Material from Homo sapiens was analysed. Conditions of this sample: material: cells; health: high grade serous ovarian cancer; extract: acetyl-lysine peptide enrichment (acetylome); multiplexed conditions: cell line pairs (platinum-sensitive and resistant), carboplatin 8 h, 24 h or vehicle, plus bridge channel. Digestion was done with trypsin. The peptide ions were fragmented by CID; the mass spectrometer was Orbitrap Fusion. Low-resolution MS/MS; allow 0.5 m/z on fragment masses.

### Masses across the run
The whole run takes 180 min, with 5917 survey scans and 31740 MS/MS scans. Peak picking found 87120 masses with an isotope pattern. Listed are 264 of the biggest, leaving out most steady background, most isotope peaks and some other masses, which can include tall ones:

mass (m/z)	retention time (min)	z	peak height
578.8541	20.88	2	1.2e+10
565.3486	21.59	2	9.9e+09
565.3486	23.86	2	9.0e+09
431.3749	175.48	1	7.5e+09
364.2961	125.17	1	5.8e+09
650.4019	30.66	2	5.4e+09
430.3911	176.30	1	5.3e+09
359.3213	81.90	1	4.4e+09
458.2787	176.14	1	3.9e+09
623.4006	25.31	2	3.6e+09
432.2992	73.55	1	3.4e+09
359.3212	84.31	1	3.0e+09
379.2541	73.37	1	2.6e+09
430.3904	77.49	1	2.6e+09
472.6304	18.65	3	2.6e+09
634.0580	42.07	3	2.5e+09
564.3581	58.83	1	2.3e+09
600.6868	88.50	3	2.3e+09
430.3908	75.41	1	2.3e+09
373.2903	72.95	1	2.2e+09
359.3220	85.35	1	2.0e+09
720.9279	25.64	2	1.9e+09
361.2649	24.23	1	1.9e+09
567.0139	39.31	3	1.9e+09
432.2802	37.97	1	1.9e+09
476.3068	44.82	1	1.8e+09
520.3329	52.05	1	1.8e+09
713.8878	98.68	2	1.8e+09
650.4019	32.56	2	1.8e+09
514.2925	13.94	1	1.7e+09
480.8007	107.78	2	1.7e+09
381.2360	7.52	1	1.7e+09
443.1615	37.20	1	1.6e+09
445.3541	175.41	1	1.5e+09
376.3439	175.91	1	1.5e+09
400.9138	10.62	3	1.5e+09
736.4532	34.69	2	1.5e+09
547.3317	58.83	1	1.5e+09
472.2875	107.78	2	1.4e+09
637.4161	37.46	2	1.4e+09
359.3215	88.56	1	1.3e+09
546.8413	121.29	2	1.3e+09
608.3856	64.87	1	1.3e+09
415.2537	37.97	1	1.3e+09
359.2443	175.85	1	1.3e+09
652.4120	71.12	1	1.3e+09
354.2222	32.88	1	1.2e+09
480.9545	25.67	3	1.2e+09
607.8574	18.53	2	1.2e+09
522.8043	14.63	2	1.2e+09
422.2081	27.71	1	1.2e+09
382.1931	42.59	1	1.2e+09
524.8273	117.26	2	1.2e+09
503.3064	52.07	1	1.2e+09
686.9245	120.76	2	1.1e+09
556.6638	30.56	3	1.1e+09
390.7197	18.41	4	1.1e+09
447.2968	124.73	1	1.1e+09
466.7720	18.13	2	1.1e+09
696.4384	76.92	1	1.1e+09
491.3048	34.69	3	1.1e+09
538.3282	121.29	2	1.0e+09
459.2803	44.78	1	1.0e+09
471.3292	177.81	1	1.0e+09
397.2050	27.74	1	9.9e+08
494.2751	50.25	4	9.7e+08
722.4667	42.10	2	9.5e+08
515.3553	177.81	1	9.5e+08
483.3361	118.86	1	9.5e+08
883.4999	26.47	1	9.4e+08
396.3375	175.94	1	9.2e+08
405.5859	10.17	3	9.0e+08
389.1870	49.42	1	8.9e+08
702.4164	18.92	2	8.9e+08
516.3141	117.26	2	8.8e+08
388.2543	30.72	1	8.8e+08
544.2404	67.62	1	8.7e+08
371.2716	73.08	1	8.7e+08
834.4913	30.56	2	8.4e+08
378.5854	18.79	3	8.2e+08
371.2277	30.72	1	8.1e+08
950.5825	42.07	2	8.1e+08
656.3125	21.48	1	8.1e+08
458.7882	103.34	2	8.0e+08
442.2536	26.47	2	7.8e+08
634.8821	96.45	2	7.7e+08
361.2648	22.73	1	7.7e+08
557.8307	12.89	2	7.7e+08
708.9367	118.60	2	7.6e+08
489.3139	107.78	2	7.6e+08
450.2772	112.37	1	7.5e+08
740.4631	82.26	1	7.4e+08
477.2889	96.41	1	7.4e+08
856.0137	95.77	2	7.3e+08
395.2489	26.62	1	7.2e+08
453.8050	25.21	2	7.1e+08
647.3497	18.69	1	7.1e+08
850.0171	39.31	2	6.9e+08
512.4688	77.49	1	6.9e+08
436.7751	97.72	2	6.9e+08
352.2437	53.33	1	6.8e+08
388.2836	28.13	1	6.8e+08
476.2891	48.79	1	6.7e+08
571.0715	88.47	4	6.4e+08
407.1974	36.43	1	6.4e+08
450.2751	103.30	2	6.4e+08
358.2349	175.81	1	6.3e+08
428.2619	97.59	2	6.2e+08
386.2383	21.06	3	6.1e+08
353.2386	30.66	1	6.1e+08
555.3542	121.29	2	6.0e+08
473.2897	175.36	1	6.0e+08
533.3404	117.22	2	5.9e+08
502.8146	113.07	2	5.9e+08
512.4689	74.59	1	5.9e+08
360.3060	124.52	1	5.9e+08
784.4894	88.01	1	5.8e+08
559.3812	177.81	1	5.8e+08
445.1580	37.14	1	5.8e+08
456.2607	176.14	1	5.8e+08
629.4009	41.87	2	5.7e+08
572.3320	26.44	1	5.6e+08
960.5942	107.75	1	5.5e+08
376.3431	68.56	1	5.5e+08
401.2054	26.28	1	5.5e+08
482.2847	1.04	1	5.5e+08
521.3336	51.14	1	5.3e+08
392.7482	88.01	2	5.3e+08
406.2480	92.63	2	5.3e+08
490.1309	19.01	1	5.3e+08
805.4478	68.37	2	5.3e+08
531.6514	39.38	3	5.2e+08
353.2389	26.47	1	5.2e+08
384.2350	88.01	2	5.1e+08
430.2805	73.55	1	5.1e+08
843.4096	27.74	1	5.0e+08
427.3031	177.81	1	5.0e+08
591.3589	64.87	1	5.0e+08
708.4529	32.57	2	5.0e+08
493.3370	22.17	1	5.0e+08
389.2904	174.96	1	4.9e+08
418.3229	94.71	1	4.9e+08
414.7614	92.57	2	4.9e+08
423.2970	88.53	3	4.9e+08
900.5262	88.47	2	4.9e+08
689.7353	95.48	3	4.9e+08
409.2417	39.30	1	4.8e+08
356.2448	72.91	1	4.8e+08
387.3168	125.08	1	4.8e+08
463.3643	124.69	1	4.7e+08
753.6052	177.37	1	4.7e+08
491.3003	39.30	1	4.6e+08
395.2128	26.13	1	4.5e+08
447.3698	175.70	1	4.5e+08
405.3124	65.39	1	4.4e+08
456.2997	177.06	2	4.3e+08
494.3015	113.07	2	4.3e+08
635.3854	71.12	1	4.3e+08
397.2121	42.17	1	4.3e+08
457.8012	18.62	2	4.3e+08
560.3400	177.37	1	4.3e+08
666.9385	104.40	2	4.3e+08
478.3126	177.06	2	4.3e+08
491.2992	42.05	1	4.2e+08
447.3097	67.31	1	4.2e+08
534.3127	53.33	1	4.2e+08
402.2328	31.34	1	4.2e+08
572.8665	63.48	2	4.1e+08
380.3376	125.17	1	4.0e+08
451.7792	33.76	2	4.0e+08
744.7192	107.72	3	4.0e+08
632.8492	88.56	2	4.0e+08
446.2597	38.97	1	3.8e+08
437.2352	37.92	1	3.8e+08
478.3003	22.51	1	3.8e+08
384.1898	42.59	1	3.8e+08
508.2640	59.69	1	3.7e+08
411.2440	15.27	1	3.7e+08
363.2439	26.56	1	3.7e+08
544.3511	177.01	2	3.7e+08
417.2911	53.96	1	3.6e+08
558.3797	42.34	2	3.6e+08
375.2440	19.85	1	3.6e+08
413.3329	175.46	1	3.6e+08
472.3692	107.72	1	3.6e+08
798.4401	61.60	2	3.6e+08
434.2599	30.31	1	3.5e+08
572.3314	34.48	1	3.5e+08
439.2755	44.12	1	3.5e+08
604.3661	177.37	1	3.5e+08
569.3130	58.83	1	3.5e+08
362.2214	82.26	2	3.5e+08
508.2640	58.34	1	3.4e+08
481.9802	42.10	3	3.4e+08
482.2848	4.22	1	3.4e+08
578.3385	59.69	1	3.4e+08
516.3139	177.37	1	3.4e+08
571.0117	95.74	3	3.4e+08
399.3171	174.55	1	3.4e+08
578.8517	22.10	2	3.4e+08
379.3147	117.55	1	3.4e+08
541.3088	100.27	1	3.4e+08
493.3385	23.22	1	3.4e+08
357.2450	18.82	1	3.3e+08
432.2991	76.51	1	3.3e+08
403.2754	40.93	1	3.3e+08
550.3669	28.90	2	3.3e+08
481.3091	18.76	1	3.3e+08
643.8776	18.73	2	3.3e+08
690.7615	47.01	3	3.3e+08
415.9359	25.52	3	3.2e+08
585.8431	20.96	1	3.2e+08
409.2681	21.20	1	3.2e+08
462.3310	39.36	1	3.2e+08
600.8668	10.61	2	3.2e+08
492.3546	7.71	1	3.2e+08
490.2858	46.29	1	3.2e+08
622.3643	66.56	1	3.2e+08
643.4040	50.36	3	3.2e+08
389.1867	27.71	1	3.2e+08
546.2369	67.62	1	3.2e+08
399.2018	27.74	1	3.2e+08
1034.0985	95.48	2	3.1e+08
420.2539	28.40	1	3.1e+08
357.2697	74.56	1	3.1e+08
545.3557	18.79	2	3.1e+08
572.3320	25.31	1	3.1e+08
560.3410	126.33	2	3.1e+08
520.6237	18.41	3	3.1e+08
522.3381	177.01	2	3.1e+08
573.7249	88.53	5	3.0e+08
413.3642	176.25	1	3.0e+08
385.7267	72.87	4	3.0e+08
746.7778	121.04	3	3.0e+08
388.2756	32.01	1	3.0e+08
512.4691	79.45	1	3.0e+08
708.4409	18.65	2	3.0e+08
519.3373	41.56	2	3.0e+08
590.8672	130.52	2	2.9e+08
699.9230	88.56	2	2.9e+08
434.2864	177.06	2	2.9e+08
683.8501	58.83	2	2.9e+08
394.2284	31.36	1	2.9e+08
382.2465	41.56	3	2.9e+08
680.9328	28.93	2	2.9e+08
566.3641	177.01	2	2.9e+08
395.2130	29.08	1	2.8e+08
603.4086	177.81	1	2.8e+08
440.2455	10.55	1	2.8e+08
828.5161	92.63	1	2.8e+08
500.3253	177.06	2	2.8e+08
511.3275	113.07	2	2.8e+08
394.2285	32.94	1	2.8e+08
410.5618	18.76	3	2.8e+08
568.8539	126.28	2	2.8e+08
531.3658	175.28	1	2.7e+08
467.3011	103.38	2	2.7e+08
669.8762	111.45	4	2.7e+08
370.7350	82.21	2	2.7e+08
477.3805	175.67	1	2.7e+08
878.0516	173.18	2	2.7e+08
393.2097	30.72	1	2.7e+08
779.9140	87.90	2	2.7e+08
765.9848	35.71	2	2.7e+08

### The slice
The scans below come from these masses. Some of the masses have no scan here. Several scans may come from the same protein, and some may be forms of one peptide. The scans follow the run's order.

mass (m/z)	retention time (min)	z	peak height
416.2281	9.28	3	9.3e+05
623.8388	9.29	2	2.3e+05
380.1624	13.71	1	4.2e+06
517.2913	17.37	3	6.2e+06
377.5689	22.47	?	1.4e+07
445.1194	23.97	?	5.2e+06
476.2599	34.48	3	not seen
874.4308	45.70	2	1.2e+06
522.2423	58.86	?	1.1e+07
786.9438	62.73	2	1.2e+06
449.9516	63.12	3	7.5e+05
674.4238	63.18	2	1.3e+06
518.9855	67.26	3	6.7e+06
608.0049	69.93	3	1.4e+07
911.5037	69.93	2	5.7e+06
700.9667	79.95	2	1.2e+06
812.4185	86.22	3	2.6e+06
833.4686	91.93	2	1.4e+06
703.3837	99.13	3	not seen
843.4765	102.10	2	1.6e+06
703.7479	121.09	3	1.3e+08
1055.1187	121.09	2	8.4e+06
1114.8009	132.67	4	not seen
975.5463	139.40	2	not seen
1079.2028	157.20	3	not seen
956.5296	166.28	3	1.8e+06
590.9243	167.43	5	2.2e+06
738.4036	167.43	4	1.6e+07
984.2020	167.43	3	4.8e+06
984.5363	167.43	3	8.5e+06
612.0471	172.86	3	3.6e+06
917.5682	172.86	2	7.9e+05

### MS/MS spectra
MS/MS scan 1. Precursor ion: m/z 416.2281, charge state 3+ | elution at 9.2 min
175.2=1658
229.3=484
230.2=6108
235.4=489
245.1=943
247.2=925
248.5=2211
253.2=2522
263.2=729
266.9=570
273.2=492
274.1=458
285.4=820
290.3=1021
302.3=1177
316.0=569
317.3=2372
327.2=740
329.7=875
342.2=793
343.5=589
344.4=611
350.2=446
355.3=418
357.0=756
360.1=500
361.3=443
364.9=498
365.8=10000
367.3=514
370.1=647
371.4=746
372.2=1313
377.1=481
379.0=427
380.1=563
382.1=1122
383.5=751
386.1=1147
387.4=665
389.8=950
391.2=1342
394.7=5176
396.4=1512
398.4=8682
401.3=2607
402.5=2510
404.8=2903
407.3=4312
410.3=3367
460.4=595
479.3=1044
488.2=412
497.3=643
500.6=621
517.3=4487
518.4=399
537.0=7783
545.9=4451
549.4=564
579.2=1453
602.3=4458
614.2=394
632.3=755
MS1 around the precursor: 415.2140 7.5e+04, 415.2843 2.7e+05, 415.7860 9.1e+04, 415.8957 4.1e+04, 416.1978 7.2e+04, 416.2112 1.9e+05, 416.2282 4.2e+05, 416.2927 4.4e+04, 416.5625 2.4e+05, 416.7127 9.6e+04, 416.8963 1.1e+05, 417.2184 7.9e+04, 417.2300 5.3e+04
Assigned peaks: {"175.2": "y1", "290.3": "y2", "460.4": "y3", "517.3": "y4", "632.3": "y5", "367.3": "y6(2+)", "365.8": "b5(2+)", "479.3": "b7(2+)", "537.0": "b8(2+)", "410.3": "precursor-H2O(3+)", "518.4": "y4 M+1"}
Best hit: [TMT6plex]-RAGTDGK[Acetyl]DR, probability 0.99
Protein: ATP-dependent RNA helicase DHX15 (DHX15, O43143)

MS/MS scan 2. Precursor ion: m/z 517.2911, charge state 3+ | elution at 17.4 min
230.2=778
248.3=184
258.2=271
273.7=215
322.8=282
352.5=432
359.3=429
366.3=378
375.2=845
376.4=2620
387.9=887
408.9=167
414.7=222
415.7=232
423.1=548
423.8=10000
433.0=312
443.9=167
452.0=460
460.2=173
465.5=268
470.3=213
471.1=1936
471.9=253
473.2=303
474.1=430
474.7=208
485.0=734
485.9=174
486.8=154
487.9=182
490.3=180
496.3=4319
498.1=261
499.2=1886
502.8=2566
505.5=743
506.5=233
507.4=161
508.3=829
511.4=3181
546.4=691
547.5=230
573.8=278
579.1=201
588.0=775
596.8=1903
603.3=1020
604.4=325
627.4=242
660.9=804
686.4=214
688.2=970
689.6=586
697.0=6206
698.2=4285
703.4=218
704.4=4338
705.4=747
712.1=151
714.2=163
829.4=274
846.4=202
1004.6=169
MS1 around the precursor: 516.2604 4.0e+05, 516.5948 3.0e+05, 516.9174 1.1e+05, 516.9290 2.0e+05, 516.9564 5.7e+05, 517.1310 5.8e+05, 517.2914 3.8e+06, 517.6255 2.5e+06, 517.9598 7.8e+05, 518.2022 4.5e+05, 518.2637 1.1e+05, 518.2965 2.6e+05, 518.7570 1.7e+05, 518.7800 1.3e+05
Assigned peaks: {"376.4": "y1", "546.4": "y2", "603.3": "y3", "704.4": "y4", "596.8": "y8(2+)", "366.3": "b4(2+)", "846.4": "b5", "423.8": "b5(2+)", "502.8": "b7(2+)", "627.4": "b3-NH3", "511.4": "precursor-H2O(3+)", "547.5": "y2 M+1", "604.4": "y3 M+1", "705.4": "y4 M+1"}
Best hit: [TMT6plex]-ERESDTGK[Acetyl]K[TMT6plex], probability 0.99
Protein: SWI/SNF complex subunit SMARCC1 (SMARCC1, Q92922)

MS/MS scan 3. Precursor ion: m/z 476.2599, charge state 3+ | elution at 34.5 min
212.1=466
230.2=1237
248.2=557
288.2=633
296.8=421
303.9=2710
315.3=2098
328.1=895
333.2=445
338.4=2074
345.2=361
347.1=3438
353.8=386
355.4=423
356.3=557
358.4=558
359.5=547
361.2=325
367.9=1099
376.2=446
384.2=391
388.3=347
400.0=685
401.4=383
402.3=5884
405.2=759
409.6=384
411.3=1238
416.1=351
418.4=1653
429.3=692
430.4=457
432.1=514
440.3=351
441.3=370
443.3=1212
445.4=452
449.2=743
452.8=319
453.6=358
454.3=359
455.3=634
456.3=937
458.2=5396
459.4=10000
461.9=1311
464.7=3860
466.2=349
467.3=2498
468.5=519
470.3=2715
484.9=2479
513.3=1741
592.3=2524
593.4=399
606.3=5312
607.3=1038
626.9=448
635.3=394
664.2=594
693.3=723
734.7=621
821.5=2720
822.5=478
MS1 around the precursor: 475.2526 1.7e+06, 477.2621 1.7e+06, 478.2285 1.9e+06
Assigned peaks: {"345.2": "y2", "402.3": "y3", "459.4": "y4", "230.2": "y4(2+)", "606.3": "y5", "303.9": "y5(2+)", "367.9": "y6(2+)", "418.4": "y7(2+)", "429.3": "b2", "592.3": "b3", "693.3": "b4", "821.5": "b5", "484.9": "b6(2+)", "513.3": "b7(2+)", "626.9": "b9(2+)", "441.3": "y4-H2O", "401.4": "a2", "411.3": "b5(2+) or b2-H2O", "470.3": "precursor-H2O(3+)", "593.4": "b3 M+1", "607.3": "y5 M+1", "822.5": "b5 M+1"}
Best hit: [TMT6plex]-QAYTQFGGK[Acetyl]R, probability 0.99
Protein: Proteasome subunit alpha type-4 (PSMA4, P25789)

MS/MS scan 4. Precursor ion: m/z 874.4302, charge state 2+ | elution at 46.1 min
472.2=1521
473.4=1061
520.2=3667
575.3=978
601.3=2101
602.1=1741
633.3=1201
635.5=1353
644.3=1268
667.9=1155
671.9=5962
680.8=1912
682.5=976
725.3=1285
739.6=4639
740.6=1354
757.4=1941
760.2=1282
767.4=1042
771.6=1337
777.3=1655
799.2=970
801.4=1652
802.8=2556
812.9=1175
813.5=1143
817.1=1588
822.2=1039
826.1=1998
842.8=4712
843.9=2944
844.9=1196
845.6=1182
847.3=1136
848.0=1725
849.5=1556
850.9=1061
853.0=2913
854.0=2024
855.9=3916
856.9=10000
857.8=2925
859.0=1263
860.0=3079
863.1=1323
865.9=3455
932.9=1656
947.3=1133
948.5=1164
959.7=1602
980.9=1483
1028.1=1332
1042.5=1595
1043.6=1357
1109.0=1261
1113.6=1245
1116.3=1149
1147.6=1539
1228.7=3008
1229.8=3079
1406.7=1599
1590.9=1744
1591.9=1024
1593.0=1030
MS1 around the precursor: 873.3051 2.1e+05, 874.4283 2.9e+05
Assigned peaks: {"520.2": "y4", "777.3": "y7", "947.3": "y8", "1147.6": "y10", "472.2": "b2", "601.3": "b3", "801.4": "b5", "1042.5": "b7", "1113.6": "b8", "1228.7": "b9", "644.3": "a4", "865.9": "precursor-H2O(2+)"}
Best hit: [TMT6plex]-LEEAEK[Acetyl]AADESER, probability 0.99
Protein: Tropomyosin alpha-4 chain (TPM4, P67936) (or a close relative)

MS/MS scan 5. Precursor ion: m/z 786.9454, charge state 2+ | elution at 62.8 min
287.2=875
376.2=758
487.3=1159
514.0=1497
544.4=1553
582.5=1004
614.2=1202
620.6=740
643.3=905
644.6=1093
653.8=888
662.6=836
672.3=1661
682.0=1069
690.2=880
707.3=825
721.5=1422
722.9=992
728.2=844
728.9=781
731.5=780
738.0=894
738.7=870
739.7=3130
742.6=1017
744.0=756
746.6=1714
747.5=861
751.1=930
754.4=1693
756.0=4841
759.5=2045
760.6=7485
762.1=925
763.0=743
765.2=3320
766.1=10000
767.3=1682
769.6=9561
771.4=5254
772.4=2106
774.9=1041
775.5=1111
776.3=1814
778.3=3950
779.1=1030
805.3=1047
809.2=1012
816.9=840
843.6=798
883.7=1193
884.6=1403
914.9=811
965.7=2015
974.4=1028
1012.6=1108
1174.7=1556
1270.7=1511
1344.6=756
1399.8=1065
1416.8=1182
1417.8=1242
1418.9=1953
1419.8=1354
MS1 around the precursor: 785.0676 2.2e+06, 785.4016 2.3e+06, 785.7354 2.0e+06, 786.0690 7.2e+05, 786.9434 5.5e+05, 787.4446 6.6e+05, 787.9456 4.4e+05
Assigned peaks: -
Best hit: unknown

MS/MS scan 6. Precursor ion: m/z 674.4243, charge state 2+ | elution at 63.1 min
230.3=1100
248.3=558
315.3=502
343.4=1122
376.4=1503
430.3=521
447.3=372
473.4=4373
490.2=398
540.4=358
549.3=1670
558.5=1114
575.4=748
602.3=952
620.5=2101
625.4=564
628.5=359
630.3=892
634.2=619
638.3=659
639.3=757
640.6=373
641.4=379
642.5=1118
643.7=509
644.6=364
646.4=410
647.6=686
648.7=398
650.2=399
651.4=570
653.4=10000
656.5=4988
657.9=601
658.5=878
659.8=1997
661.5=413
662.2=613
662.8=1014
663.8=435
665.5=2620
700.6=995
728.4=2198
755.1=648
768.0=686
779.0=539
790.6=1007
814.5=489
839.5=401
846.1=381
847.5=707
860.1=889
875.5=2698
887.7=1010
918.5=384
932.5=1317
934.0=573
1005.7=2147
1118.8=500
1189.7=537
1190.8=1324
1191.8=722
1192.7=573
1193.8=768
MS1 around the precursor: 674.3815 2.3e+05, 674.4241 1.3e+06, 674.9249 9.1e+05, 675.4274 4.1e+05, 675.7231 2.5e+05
Assigned peaks: {"376.4": "y1", "473.4": "y2", "620.5": "y3", "790.6": "y4", "918.5": "y5", "1005.7": "y6", "343.4": "b1", "430.3": "b2", "558.5": "b3", "728.4": "b4", "875.5": "b5", "540.4": "b3-H2O", "315.3": "a1", "665.5": "precursor-H2O(2+)"}
Best hit: [TMT6plex]-LSQK[Acetyl]FPK[TMT6plex], probability 0.99
Protein: Albumin (ALB, P02769, Bos taurus), a common contaminant

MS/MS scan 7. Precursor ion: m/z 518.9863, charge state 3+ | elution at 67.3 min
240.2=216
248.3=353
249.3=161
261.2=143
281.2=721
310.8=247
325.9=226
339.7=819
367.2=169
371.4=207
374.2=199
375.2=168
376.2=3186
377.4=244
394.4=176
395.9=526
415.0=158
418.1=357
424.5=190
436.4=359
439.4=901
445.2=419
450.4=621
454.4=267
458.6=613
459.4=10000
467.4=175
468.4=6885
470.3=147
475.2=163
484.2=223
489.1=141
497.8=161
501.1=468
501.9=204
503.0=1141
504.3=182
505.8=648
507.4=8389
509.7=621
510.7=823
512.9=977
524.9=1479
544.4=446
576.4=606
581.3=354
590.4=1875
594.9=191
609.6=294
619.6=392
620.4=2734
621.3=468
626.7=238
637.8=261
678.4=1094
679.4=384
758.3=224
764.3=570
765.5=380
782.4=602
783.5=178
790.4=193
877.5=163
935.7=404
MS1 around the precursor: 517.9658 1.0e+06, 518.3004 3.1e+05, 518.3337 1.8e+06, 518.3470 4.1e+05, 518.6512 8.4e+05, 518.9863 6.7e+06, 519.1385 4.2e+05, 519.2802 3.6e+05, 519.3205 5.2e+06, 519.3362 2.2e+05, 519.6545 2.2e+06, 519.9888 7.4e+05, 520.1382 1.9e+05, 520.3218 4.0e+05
Assigned peaks: {"376.2": "y1", "507.4": "y2", "620.4": "y3", "395.9": "y4(2+)", "877.5": "y5", "439.4": "y5(2+)", "544.4": "y7(2+)", "678.4": "b4", "339.7": "b4(2+)", "524.9": "b7(2+)", "590.4": "b8(2+)", "459.4": "b6-H2O(2+)", "468.4": "b6(2+) or b2", "377.4": "y1 M+1", "621.3": "y3 M+1", "679.4": "b4 M+1"}
Best hit: [TMT6plex]-HTPLSK[Acetyl]LMK[TMT6plex], probability 0.99
Protein: Small ubiquitin-related modifier 2 (SUMO2, P61956) (or a close relative)

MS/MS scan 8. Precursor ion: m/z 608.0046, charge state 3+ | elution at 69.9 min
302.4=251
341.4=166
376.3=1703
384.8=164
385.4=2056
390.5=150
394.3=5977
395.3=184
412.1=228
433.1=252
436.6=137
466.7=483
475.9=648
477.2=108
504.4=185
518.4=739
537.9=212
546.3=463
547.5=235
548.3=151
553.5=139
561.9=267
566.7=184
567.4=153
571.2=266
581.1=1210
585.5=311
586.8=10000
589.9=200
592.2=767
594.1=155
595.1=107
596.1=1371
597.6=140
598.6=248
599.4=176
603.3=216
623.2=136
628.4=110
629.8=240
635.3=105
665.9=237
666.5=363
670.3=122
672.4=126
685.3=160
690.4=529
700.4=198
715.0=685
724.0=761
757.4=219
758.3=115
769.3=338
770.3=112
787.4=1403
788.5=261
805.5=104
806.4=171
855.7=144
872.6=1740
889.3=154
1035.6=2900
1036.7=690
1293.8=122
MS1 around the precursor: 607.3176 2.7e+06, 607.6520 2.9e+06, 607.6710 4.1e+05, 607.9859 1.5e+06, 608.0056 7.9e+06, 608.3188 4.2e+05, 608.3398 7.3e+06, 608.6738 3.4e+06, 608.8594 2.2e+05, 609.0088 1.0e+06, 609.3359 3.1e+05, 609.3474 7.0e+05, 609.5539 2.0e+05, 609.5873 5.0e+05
Assigned peaks: {"376.3": "y1", "546.3": "y2", "603.3": "y3", "302.4": "y3(2+)", "690.4": "y4", "787.4": "y5", "394.3": "y5(2+)", "475.9": "y6(2+)", "571.2": "b3", "757.4": "b5", "872.6": "b6", "1035.6": "b7", "518.4": "b7(2+)", "724.0": "b11(2+)", "585.5": "y3-H2O", "385.4": "y5-H2O(2+)", "629.8": "b10-H2O(2+)", "715.0": "b11-H2O(2+)", "758.3": "b5 M+1", "788.5": "y5 M+1", "1036.7": "b7 M+1"}
Best hit: [TMT6plex]-LDLGEDYPSGK[Acetyl]K[TMT6plex], probability 0.99
Protein: ATP-dependent RNA helicase DHX15 (DHX15, O43143)

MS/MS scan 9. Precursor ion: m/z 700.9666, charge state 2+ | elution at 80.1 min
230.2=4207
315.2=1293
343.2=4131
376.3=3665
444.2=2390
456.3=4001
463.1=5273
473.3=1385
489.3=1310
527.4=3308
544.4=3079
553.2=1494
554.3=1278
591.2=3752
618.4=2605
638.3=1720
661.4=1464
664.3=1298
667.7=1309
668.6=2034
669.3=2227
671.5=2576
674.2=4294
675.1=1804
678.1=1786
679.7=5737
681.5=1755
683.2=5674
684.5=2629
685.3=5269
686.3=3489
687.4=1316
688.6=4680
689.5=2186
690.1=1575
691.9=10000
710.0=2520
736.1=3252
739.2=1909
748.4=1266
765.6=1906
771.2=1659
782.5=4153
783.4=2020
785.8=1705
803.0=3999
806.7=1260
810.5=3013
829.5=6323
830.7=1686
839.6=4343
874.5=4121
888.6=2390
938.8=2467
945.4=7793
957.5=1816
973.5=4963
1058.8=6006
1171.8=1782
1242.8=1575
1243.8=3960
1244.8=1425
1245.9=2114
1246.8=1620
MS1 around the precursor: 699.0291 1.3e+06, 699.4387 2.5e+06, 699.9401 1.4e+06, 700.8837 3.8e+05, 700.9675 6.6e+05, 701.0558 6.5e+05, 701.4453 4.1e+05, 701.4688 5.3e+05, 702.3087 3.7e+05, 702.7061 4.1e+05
Assigned peaks: {"376.3": "y1", "591.2": "y3", "874.5": "y5", "945.4": "y6", "473.3": "y6(2+)", "1058.8": "y7", "343.2": "b1", "456.3": "b2", "527.4": "b3", "810.5": "b5", "315.2": "a1", "691.9": "precursor-H2O(2+)"}
Best hit: [TMT6plex]-IIAK[Acetyl]LQSK[TMT6plex], probability 0.95
Protein: ATP-dependent RNA helicase DHX15 (DHX15, O43143)

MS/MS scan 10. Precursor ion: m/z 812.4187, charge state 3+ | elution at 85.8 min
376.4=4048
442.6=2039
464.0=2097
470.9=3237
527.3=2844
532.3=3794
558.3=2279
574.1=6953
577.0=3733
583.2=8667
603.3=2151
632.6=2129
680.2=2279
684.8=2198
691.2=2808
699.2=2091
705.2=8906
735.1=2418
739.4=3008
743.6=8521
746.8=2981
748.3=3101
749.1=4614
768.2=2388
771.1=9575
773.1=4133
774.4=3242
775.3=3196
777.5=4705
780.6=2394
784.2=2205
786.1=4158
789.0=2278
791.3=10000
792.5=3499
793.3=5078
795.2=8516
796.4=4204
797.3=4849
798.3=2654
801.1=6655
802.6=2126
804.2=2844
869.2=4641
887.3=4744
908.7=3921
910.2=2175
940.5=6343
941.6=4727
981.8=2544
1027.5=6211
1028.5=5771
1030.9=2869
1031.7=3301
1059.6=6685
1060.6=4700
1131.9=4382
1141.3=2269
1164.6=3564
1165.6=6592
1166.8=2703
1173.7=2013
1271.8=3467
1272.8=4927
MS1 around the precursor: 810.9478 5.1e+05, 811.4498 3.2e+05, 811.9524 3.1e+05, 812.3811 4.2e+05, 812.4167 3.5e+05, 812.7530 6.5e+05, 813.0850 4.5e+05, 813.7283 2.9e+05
Assigned peaks: {"699.2": "y5", "940.5": "y8", "1027.5": "y9", "1164.6": "y10", "583.2": "y10(2+)", "632.6": "y11(2+)", "746.8": "y13(2+)", "558.3": "b4", "774.4": "b6", "1059.6": "b8", "1271.8": "b10", "705.2": "b11(2+)", "748.3": "b12(2+)", "869.2": "b15(2+)", "941.6": "y8 M+1", "1060.6": "b8 M+1"}
Best hit: [TMT6plex]-ISGASEK[Acetyl]DIVHSGLAYTMER, probability 0.99
Protein: Glutamate dehydrogenase 1, mitochondrial (GLUD1, P00367)

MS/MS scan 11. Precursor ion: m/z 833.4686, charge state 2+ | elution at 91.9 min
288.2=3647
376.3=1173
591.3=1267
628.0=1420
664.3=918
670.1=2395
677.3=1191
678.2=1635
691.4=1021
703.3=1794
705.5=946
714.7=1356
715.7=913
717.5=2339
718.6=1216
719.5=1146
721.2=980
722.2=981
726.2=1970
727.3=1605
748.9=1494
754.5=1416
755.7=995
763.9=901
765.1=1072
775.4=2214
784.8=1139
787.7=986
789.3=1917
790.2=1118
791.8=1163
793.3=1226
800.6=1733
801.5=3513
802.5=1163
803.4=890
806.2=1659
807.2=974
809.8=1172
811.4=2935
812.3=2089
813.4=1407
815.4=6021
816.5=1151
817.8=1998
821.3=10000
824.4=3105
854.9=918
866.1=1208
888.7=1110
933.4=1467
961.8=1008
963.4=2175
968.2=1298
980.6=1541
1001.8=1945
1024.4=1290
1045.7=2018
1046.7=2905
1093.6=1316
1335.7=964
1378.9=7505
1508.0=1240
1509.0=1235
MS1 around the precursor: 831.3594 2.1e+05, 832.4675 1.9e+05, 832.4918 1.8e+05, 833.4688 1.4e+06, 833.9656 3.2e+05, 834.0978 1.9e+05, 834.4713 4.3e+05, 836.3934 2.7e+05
Assigned peaks: {"288.2": "y2", "800.6": "y7", "1335.7": "y11", "703.3": "b4", "980.6": "b6", "1093.6": "b7", "1378.9": "b10", "963.4": "y8 or b6-NH3", "824.4": "precursor-H2O(2+)"}
Best hit: [TMT6plex]-TAMK[Acetyl]YNLGLDLR, probability 0.90
Protein: Glutamate dehydrogenase 1, mitochondrial (GLUD1, P00367) (or a close relative)

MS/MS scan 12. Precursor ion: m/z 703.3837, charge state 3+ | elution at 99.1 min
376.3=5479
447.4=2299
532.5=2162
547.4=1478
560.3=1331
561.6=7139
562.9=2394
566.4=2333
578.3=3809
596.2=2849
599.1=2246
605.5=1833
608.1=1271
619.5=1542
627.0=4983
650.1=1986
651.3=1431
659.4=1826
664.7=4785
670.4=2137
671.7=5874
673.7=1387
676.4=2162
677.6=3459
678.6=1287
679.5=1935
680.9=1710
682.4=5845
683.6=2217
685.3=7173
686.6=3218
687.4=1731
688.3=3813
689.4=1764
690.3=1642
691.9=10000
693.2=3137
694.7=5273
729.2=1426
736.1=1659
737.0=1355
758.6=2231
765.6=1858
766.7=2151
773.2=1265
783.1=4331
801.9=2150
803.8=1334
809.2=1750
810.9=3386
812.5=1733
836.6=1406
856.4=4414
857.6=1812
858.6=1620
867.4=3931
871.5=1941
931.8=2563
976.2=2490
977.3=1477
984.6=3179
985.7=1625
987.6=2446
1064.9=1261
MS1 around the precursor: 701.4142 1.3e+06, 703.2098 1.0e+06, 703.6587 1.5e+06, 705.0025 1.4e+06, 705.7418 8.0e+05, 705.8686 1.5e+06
Assigned peaks: {"376.3": "y1", "578.3": "y3", "693.2": "y4", "856.4": "y5", "987.6": "y6", "562.9": "y7(2+)", "619.5": "y8(2+)", "871.5": "b5", "984.6": "b6", "561.6": "b7(2+)", "627.0": "b8(2+)", "867.4": "b12(2+)", "857.6": "y5 M+1", "985.7": "b6 M+1"}
Best hit: [TMT6plex]-QTWLLLHMYDSDK[TMT6plex], probability 0.90
Protein: Protein cholesin (CHLSN, Q9BRJ6)

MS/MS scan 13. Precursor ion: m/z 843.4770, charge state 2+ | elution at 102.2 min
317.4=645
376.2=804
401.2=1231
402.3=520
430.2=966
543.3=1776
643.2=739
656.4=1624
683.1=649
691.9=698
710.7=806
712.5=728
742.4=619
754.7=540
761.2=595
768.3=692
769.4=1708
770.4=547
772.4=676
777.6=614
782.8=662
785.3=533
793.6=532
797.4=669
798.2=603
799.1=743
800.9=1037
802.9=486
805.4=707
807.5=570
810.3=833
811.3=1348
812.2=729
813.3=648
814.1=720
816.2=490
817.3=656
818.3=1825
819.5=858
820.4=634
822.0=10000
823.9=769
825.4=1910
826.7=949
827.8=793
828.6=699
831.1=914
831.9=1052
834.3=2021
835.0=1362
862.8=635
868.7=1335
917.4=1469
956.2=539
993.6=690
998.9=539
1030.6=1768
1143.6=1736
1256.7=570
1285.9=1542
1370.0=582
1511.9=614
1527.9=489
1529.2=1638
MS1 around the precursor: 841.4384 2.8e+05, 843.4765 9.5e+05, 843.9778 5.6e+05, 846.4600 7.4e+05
Assigned peaks: {"401.2": "y3", "818.3": "y6", "917.4": "y7", "1030.6": "y8", "1143.6": "y9", "1256.7": "y10", "317.4": "b1", "430.2": "b2", "543.3": "b3", "656.4": "b4", "769.4": "b5", "868.7": "b6", "1285.9": "b9", "1511.9": "b11", "834.3": "precursor-H2O(2+)", "770.4": "b5 M+1"}
Best hit: [TMT6plex]-SLLLLVC[Carbamidomethyl]QEPER, probability 0.99
Protein: Epidermal growth factor receptor kinase substrate 8-like protein 1 (EPS8L1, Q8TE68)

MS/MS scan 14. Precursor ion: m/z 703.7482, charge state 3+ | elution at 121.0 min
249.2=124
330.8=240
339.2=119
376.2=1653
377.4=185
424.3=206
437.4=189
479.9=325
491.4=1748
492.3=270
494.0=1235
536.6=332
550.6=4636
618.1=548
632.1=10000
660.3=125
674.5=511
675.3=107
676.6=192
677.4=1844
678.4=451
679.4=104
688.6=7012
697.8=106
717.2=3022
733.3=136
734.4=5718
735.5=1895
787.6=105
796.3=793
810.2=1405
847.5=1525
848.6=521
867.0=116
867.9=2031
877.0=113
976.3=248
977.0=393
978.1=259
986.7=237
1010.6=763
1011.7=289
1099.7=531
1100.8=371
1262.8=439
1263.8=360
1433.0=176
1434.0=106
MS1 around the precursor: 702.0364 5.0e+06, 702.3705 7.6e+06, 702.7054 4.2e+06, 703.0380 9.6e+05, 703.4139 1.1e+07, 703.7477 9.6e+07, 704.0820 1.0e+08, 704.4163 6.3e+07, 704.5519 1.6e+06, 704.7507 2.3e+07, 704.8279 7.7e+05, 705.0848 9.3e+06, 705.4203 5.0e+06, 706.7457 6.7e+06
Assigned peaks: {"376.2": "y1", "491.4": "y2", "677.4": "y3", "734.4": "y4", "847.5": "y5", "424.3": "y5(2+)", "1010.6": "y6", "986.7": "b7", "494.0": "b7(2+)", "1099.7": "b8", "550.6": "b8(2+)", "1262.8": "b9", "632.1": "b9(2+)", "688.6": "b10(2+)", "1433.0": "b11", "717.2": "b11(2+)", "810.2": "b12(2+)", "867.9": "b13(2+)", "377.4": "y1 M+1", "492.3": "y2 M+1", "678.4": "y3 M+1", "735.5": "y4 M+1", "848.6": "y5 M+1", "1011.7": "y6 M+1", "1100.8": "b8 M+1", "1263.8": "b9 M+1", "1434.0": "b11 M+1"}
Best hit: [TMT6plex]-RPFGVSLLYIGWDK[TMT6plex], probability 0.99
Protein: Proteasome subunit alpha type-4 (PSMA4, P25789)

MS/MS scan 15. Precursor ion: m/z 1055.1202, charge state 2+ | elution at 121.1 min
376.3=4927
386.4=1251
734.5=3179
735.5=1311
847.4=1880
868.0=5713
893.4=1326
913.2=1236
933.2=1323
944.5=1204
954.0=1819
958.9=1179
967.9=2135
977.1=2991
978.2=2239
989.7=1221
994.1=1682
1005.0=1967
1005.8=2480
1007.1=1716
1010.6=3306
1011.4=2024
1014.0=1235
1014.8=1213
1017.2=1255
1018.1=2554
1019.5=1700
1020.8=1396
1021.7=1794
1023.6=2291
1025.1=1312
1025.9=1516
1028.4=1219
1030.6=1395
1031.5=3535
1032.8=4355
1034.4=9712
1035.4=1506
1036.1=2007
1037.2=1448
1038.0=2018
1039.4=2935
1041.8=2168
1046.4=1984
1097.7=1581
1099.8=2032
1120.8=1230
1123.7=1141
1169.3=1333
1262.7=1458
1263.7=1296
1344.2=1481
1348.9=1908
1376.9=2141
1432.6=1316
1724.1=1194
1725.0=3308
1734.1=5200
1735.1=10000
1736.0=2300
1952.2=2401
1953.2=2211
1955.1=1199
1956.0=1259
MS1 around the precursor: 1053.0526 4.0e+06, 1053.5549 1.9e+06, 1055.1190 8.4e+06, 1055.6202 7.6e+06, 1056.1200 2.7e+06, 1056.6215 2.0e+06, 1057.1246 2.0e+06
The same neutral mass as scan 14, in a different charge state and at about the same time. Shared peaks include scan 14's b8, b9, y1, y4, y5 and y6.
Assigned peaks: {"376.3": "y1", "734.5": "y4", "847.4": "y5", "1010.6": "y6", "1123.7": "y7", "1724.1": "y13", "386.4": "b1", "1099.8": "b8", "1262.7": "b9", "1734.1": "b13", "1046.4": "precursor-H2O(2+)", "735.5": "y4 M+1", "1011.4": "y6 M+1", "1263.7": "b9 M+1"}
Best hit: [TMT6plex]-RPFGVSLLYIGWDK[TMT6plex], probability 0.90
Protein: Proteasome subunit alpha type-4 (PSMA4, P25789)

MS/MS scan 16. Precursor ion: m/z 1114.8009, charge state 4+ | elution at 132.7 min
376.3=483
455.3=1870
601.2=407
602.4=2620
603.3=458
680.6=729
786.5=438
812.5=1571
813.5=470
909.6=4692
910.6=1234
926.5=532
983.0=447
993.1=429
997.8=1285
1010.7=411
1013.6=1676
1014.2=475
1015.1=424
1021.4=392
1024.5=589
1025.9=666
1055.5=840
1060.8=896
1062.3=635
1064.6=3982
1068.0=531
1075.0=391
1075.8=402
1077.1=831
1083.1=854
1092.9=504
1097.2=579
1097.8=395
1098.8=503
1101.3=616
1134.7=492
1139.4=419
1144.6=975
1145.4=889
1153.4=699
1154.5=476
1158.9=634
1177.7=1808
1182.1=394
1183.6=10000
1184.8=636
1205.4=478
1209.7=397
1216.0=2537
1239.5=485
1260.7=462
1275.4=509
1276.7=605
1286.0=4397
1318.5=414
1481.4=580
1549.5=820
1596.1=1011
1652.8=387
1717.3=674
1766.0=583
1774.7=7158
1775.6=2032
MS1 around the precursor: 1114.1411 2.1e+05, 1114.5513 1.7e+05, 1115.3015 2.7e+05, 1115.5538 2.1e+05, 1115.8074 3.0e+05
Assigned peaks: {"376.3": "y1", "602.4": "y3", "812.5": "y5", "909.6": "y6", "455.3": "y6(2+)", "1024.5": "y7", "1260.7": "y20(2+)", "1549.5": "y25(2+)", "680.6": "b9(2+)", "786.5": "b11(2+)", "997.8": "b23(3+)", "1596.1": "b25(2+)", "1064.6": "b25(3+)", "1774.7": "b28(2+)", "1183.6": "b28(3+)", "1216.0": "b29(3+)", "1286.0": "b31(3+)", "603.3": "y3 M+1", "813.5": "y5 M+1", "910.6": "y6 M+1"}
Best hit: [TMT6plex]-QVLVHWGFYPDSYDTWVHSNDVDAEIEDPPIPEK[TMT6plex], probability 0.98
Protein: SWI/SNF complex subunit SMARCC1 (SMARCC1, Q92922)

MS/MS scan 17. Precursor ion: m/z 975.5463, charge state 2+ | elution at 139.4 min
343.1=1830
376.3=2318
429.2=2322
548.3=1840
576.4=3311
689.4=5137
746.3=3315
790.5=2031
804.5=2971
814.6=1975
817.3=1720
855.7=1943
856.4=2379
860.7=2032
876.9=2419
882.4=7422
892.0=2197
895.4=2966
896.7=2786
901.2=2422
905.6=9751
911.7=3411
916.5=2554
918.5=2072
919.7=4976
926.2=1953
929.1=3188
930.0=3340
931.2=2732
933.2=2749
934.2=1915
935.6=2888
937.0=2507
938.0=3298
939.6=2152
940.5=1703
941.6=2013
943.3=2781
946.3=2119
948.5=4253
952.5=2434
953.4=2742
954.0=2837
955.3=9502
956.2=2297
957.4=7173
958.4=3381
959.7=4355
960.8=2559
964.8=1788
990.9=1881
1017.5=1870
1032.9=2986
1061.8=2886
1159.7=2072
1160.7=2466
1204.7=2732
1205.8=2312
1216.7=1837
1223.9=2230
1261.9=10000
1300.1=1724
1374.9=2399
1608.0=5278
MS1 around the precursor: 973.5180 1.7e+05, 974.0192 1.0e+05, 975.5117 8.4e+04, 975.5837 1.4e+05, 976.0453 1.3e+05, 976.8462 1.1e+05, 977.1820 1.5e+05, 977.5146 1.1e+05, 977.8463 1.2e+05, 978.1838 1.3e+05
Assigned peaks: {"895.4": "y8", "1204.7": "y11", "1261.9": "y12", "1374.9": "y13", "429.2": "b2", "576.4": "b3", "689.4": "b4", "746.3": "b5", "939.6": "b7-NH3", "548.3": "a3", "1205.8": "y11 M+1"}
Best hit: [TMT6plex]-AQFIGPLVFGGMNLTR, probability 0.90
Protein: Phosducin-like protein 3 (PDCL3, Q9H2J4)

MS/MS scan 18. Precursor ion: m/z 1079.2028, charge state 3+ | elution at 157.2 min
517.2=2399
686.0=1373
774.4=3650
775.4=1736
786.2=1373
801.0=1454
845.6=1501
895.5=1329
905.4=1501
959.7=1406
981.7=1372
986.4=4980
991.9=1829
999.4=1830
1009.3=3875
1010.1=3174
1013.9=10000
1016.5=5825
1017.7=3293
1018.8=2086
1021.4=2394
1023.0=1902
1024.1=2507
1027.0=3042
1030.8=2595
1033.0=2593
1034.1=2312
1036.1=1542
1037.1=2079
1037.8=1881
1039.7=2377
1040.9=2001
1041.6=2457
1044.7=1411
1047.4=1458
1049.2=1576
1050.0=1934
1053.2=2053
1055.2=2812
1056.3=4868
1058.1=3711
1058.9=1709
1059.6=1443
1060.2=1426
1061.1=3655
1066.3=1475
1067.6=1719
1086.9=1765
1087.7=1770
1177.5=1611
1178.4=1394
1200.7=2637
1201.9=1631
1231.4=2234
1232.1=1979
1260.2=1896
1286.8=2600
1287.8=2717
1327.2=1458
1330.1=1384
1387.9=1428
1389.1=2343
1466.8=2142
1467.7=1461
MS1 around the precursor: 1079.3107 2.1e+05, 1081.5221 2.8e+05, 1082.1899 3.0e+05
Assigned peaks: {"517.2": "y4", "774.4": "y7", "1016.5": "y9", "1200.7": "y11", "845.6": "b5", "1286.8": "b9", "1387.9": "b10", "1231.4": "b21(2+)", "959.7": "b16-H2O(2+)", "1009.3": "b17-H2O(2+)", "775.4": "y7 M+1", "1017.7": "y9 M+1", "1201.9": "y11 M+1"}
Best hit: [TMT6plex]-SYFAFLQTVTGSGMSEVIANQGAENVER as its M+1 isotope, probability 0.65
Protein: Exportin-T (XPOT, O43592), if the peptide is right

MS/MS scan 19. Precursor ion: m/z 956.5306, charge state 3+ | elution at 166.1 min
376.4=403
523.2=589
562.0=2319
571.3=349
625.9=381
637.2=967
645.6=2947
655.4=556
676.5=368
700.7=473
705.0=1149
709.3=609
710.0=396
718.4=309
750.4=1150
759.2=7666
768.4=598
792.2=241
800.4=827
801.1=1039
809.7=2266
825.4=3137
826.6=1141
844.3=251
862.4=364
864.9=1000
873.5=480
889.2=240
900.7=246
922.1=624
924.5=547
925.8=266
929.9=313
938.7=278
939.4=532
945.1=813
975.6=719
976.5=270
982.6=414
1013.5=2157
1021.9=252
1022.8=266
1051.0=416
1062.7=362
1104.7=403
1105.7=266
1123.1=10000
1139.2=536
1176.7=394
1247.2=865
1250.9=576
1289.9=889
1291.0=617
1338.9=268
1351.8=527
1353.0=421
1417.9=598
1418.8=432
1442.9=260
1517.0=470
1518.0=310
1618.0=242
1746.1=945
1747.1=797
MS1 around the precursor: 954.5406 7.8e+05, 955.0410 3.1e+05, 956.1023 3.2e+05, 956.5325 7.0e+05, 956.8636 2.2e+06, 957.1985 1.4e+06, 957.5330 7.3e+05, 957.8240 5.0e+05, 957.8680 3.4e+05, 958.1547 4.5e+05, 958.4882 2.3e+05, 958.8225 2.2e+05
Assigned peaks: {"376.4": "y1", "637.2": "y3", "768.4": "y4", "825.4": "y5", "924.5": "y6", "1123.1": "y8", "562.0": "y8(2+)", "1250.9": "y9", "625.9": "y9(2+)", "1351.8": "y10", "676.5": "y10(2+)", "571.3": "b3", "718.4": "b4", "862.4": "b6", "975.6": "b7", "1062.7": "b8", "1176.7": "b9", "1289.9": "b10", "645.6": "b10(2+)", "1417.9": "b11", "1517.0": "b12", "759.2": "b12(2+)", "1618.0": "b13", "809.7": "b13(2+)", "1746.1": "b14", "873.5": "b14(2+)", "922.1": "b15(2+)", "1104.7": "y8-H2O", "800.4": "b13-H2O(2+)", "750.4": "y4-H2O or b12-H2O(2+)", "864.9": "b14-H2O(2+) or b14-NH3(2+)", "1013.5": "b17-H2O(2+) or b17-NH3(2+)", "976.5": "b7 M+1", "1291.0": "b10 M+1", "1353.0": "y10 M+1", "1418.8": "b11 M+1", "1518.0": "b12 M+1", "1747.1": "b14 M+1"}
Best hit: [TMT6plex]-LLDFGSLSNLQVTQPTVGMNFK[TMT6plex], probability 0.99
Protein: Small ribosomal subunit protein eS17 (RPS17, P08708)

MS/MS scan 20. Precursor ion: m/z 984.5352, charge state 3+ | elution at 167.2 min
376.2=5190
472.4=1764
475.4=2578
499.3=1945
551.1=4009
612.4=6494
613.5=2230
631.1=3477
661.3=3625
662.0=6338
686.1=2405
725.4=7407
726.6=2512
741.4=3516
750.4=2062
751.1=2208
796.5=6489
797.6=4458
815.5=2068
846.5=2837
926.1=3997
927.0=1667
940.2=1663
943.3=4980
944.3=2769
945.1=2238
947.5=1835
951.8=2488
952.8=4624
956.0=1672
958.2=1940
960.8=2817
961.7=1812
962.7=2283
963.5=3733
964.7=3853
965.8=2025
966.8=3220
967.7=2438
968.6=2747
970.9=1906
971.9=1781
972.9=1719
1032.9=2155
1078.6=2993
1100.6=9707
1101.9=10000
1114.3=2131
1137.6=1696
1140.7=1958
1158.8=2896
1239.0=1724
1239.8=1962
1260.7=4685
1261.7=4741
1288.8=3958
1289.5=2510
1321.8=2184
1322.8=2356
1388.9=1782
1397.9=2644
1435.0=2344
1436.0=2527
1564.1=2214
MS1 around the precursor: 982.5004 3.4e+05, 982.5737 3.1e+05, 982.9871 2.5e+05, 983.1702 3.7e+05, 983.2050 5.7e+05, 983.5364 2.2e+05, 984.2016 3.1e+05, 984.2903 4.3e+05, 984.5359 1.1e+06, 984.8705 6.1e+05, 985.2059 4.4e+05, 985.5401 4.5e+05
Assigned peaks: {"376.2": "y1", "475.4": "y2", "741.4": "y4", "1100.6": "y7", "1260.7": "y8", "815.5": "y11(2+)", "499.3": "b3", "725.4": "b5", "796.5": "b6", "472.4": "b7(2+)", "1158.8": "b9", "1321.8": "b10", "661.3": "b10(2+)", "926.1": "b14(2+)", "1239.0": "b19(2+)", "1140.7": "b9-H2O", "612.4": "y3 or b4", "726.6": "b5 M+1"}
Best hit: [TMT6plex]-GLVLIAFSQYLQQC[Carbamidomethyl]PFDEHVK[TMT6plex] as its M+1 isotope, probability 0.55; [TMT6plex]-GLVLIAFSQYLQ[Deamidated]QC[Carbamidomethyl]PFDEHVK[TMT6plex], probability 0.20; [TMT6plex]-GLVLIAFSQYLQQ[Deamidated]C[Carbamidomethyl]PFDEHVK[TMT6plex], probability 0.10; [TMT6plex]-GLVLIAFSQ[Deamidated]YLQQC[Carbamidomethyl]PFDEHVK[TMT6plex], probability 0.05
Protein: Albumin (ALB, P02769, Bos taurus), a common contaminant

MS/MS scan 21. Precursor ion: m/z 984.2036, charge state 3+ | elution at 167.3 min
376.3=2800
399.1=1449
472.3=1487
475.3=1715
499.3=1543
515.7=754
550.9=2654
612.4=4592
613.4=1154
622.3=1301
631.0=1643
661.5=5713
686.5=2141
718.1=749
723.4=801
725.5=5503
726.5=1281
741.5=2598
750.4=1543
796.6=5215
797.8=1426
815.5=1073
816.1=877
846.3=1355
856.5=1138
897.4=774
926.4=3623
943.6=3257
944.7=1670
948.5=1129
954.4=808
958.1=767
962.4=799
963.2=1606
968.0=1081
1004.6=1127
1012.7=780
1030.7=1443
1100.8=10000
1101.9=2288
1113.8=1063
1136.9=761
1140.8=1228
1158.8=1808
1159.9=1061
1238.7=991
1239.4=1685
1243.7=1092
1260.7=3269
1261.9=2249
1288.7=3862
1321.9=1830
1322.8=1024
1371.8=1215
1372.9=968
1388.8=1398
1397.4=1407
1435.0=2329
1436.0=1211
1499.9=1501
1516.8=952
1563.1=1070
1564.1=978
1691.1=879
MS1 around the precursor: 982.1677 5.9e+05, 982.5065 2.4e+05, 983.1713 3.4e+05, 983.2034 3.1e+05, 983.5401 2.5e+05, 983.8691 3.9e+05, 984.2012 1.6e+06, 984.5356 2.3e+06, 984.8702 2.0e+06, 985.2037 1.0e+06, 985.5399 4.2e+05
Assigned peaks: {"376.3": "y1", "475.3": "y2", "612.4": "y3", "741.5": "y4", "856.5": "y5", "1100.8": "y7", "550.9": "y7(2+)", "1260.7": "y8", "631.0": "y8(2+)", "1388.8": "y9", "1516.8": "y10", "815.5": "y11(2+)", "897.4": "y12(2+)", "1004.6": "y14(2+)", "1113.8": "y16(2+)", "499.3": "b3", "725.5": "b5", "796.6": "b6", "943.6": "b7", "1030.7": "b8", "1158.8": "b9", "1321.9": "b10", "661.5": "b10(2+)", "1435.0": "b11", "718.1": "b11(2+)", "1691.1": "b13", "846.3": "b13(2+)", "926.4": "b14(2+)", "1238.7": "b19(2+)", "723.4": "y4-H2O", "1243.7": "y8-NH3", "1012.7": "b8-H2O", "1140.8": "b9-H2O", "613.4": "y3 M+1", "726.5": "b5 M+1", "944.7": "b7 M+1", "1101.9": "y7 M+1", "1159.9": "b9 M+1", "1322.8": "b10 M+1", "1436.0": "b11 M+1"}
Best hit: [TMT6plex]-GLVLIAFSQYLQQC[Carbamidomethyl]PFDEHVK[TMT6plex], probability 0.99
Protein: Albumin (ALB, P02769, Bos taurus), a common contaminant

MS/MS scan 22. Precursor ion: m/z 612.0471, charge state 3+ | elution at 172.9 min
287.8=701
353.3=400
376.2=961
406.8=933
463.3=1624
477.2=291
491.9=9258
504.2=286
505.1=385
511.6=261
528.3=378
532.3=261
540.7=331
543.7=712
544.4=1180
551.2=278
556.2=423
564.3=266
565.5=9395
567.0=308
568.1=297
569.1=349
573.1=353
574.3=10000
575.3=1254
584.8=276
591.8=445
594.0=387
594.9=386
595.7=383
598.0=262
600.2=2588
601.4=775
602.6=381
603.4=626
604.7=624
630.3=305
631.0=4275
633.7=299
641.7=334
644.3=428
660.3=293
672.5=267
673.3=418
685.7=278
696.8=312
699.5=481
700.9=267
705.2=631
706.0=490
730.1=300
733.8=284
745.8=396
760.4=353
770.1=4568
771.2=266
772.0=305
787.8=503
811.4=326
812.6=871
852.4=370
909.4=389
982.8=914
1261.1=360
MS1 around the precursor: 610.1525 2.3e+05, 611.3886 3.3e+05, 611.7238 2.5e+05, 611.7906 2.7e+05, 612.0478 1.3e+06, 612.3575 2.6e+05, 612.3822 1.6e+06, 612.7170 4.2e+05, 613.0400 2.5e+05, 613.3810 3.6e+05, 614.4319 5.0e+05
Assigned peaks: {"376.2": "y1", "477.2": "y2", "574.3": "y3", "852.4": "y5", "909.4": "y6", "699.5": "b5", "812.6": "b6", "406.8": "b6(2+)", "463.3": "b7(2+)", "982.8": "b8", "491.9": "b8(2+)", "565.5": "b9(2+)", "631.0": "b10(2+)", "730.1": "b12(2+)", "575.3": "y3 M+1"}
Best hit: [TMT6plex]-TALLAIIGFMPTK[TMT6plex], probability 0.99
Protein: Ubiquitin-conjugating enzyme E2 J1 (UBE2J1, Q9Y385)

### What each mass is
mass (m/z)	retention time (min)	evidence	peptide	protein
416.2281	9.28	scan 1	[TMT6plex]-RAGTDGK[Acetyl]DR	DHX15
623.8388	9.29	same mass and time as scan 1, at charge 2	[TMT6plex]-RAGTDGK[Acetyl]DR	DHX15
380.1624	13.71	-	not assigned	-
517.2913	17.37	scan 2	[TMT6plex]-ERESDTGK[Acetyl]K[TMT6plex]	SMARCC1
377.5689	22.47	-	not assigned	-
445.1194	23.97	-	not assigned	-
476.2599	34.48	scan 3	[TMT6plex]-QAYTQFGGK[Acetyl]R	PSMA4
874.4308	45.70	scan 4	[TMT6plex]-LEEAEK[Acetyl]AADESER	TPM4 (or a close relative)
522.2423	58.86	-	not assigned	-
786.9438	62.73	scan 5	not assigned	-
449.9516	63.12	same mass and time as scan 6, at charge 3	[TMT6plex]-LSQK[Acetyl]FPK[TMT6plex]	ALB of Bos taurus, a contaminant
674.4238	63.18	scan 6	[TMT6plex]-LSQK[Acetyl]FPK[TMT6plex]	ALB of Bos taurus, a contaminant
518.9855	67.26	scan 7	[TMT6plex]-HTPLSK[Acetyl]LMK[TMT6plex]	SUMO2 (or a close relative)
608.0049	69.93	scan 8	[TMT6plex]-LDLGEDYPSGK[Acetyl]K[TMT6plex]	DHX15
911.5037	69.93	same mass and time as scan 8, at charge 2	[TMT6plex]-LDLGEDYPSGK[Acetyl]K[TMT6plex]	DHX15
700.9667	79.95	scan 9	[TMT6plex]-IIAK[Acetyl]LQSK[TMT6plex]	DHX15
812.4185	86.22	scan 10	[TMT6plex]-ISGASEK[Acetyl]DIVHSGLAYTMER	GLUD1
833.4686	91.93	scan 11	[TMT6plex]-TAMK[Acetyl]YNLGLDLR	GLUD1 (or a close relative)
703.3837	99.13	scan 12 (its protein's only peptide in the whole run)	[TMT6plex]-QTWLLLHMYDSDK[TMT6plex]	CHLSN (rests on one peptide)
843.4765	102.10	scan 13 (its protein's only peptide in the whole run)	[TMT6plex]-SLLLLVC[Carbamidomethyl]QEPER	EPS8L1 (rests on one peptide)
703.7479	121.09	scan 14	[TMT6plex]-RPFGVSLLYIGWDK[TMT6plex]	PSMA4
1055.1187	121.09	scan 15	[TMT6plex]-RPFGVSLLYIGWDK[TMT6plex]	PSMA4
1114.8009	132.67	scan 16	[TMT6plex]-QVLVHWGFYPDSYDTWVHSNDVDAEIEDPPIPEK[TMT6plex]	SMARCC1
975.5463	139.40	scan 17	[TMT6plex]-AQFIGPLVFGGMNLTR	PDCL3
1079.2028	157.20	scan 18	[TMT6plex]-SYFAFLQTVTGSGMSEVIANQGAENVER as its M+1 isotope (uncertain)	XPOT, if the peptide is right
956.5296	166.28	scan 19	[TMT6plex]-LLDFGSLSNLQVTQPTVGMNFK[TMT6plex]	RPS17
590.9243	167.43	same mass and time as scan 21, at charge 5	[TMT6plex]-GLVLIAFSQYLQQC[Carbamidomethyl]PFDEHVK[TMT6plex]	ALB of Bos taurus, a contaminant
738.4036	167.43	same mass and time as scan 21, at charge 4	[TMT6plex]-GLVLIAFSQYLQQC[Carbamidomethyl]PFDEHVK[TMT6plex]	ALB of Bos taurus, a contaminant
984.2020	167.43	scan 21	[TMT6plex]-GLVLIAFSQYLQQC[Carbamidomethyl]PFDEHVK[TMT6plex]	ALB of Bos taurus, a contaminant
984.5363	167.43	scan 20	[TMT6plex]-GLVLIAFSQYLQQC[Carbamidomethyl]PFDEHVK[TMT6plex] as its M+1 isotope (modification uncertain)	ALB of Bos taurus, a contaminant
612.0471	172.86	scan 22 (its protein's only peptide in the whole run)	[TMT6plex]-TALLAIIGFMPTK[TMT6plex]	UBE2J1 (rests on one peptide)
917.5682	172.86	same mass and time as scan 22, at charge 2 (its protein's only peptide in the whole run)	[TMT6plex]-TALLAIIGFMPTK[TMT6plex]	UBE2J1 (rests on one peptide)

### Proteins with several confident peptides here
- Scans 1, 8 and 9: 3 peptides of ATP-dependent RNA helicase DHX15 (DHX15, O43143). These scans cover residues 7-27 and 783-790 of its 795 residues.
- Scans 2 and 16: 2 peptides of SWI/SNF complex subunit SMARCC1 (SMARCC1, Q92922). These scans cover residues 228-261 and 847-855 of its 1105 residues.
- Scans 3, 14 and 15: 2 peptides of Proteasome subunit alpha type-4 (PSMA4, P25789). These scans cover residues 119-141 of its 261 residues.
- Scans 6, 20 and 21: 2 peptides of Albumin (ALB, P02769, Bos taurus), a common contaminant. These scans cover residues 45-65 and 242-248 of its 607 residues.
- Scans 10 and 11: 2 peptides of Glutamate dehydrogenase 1, mitochondrial (GLUD1, P00367). These scans cover residues 497-516 and 524-535 of its 558 residues. 1 of the peptides could also come from a close relative.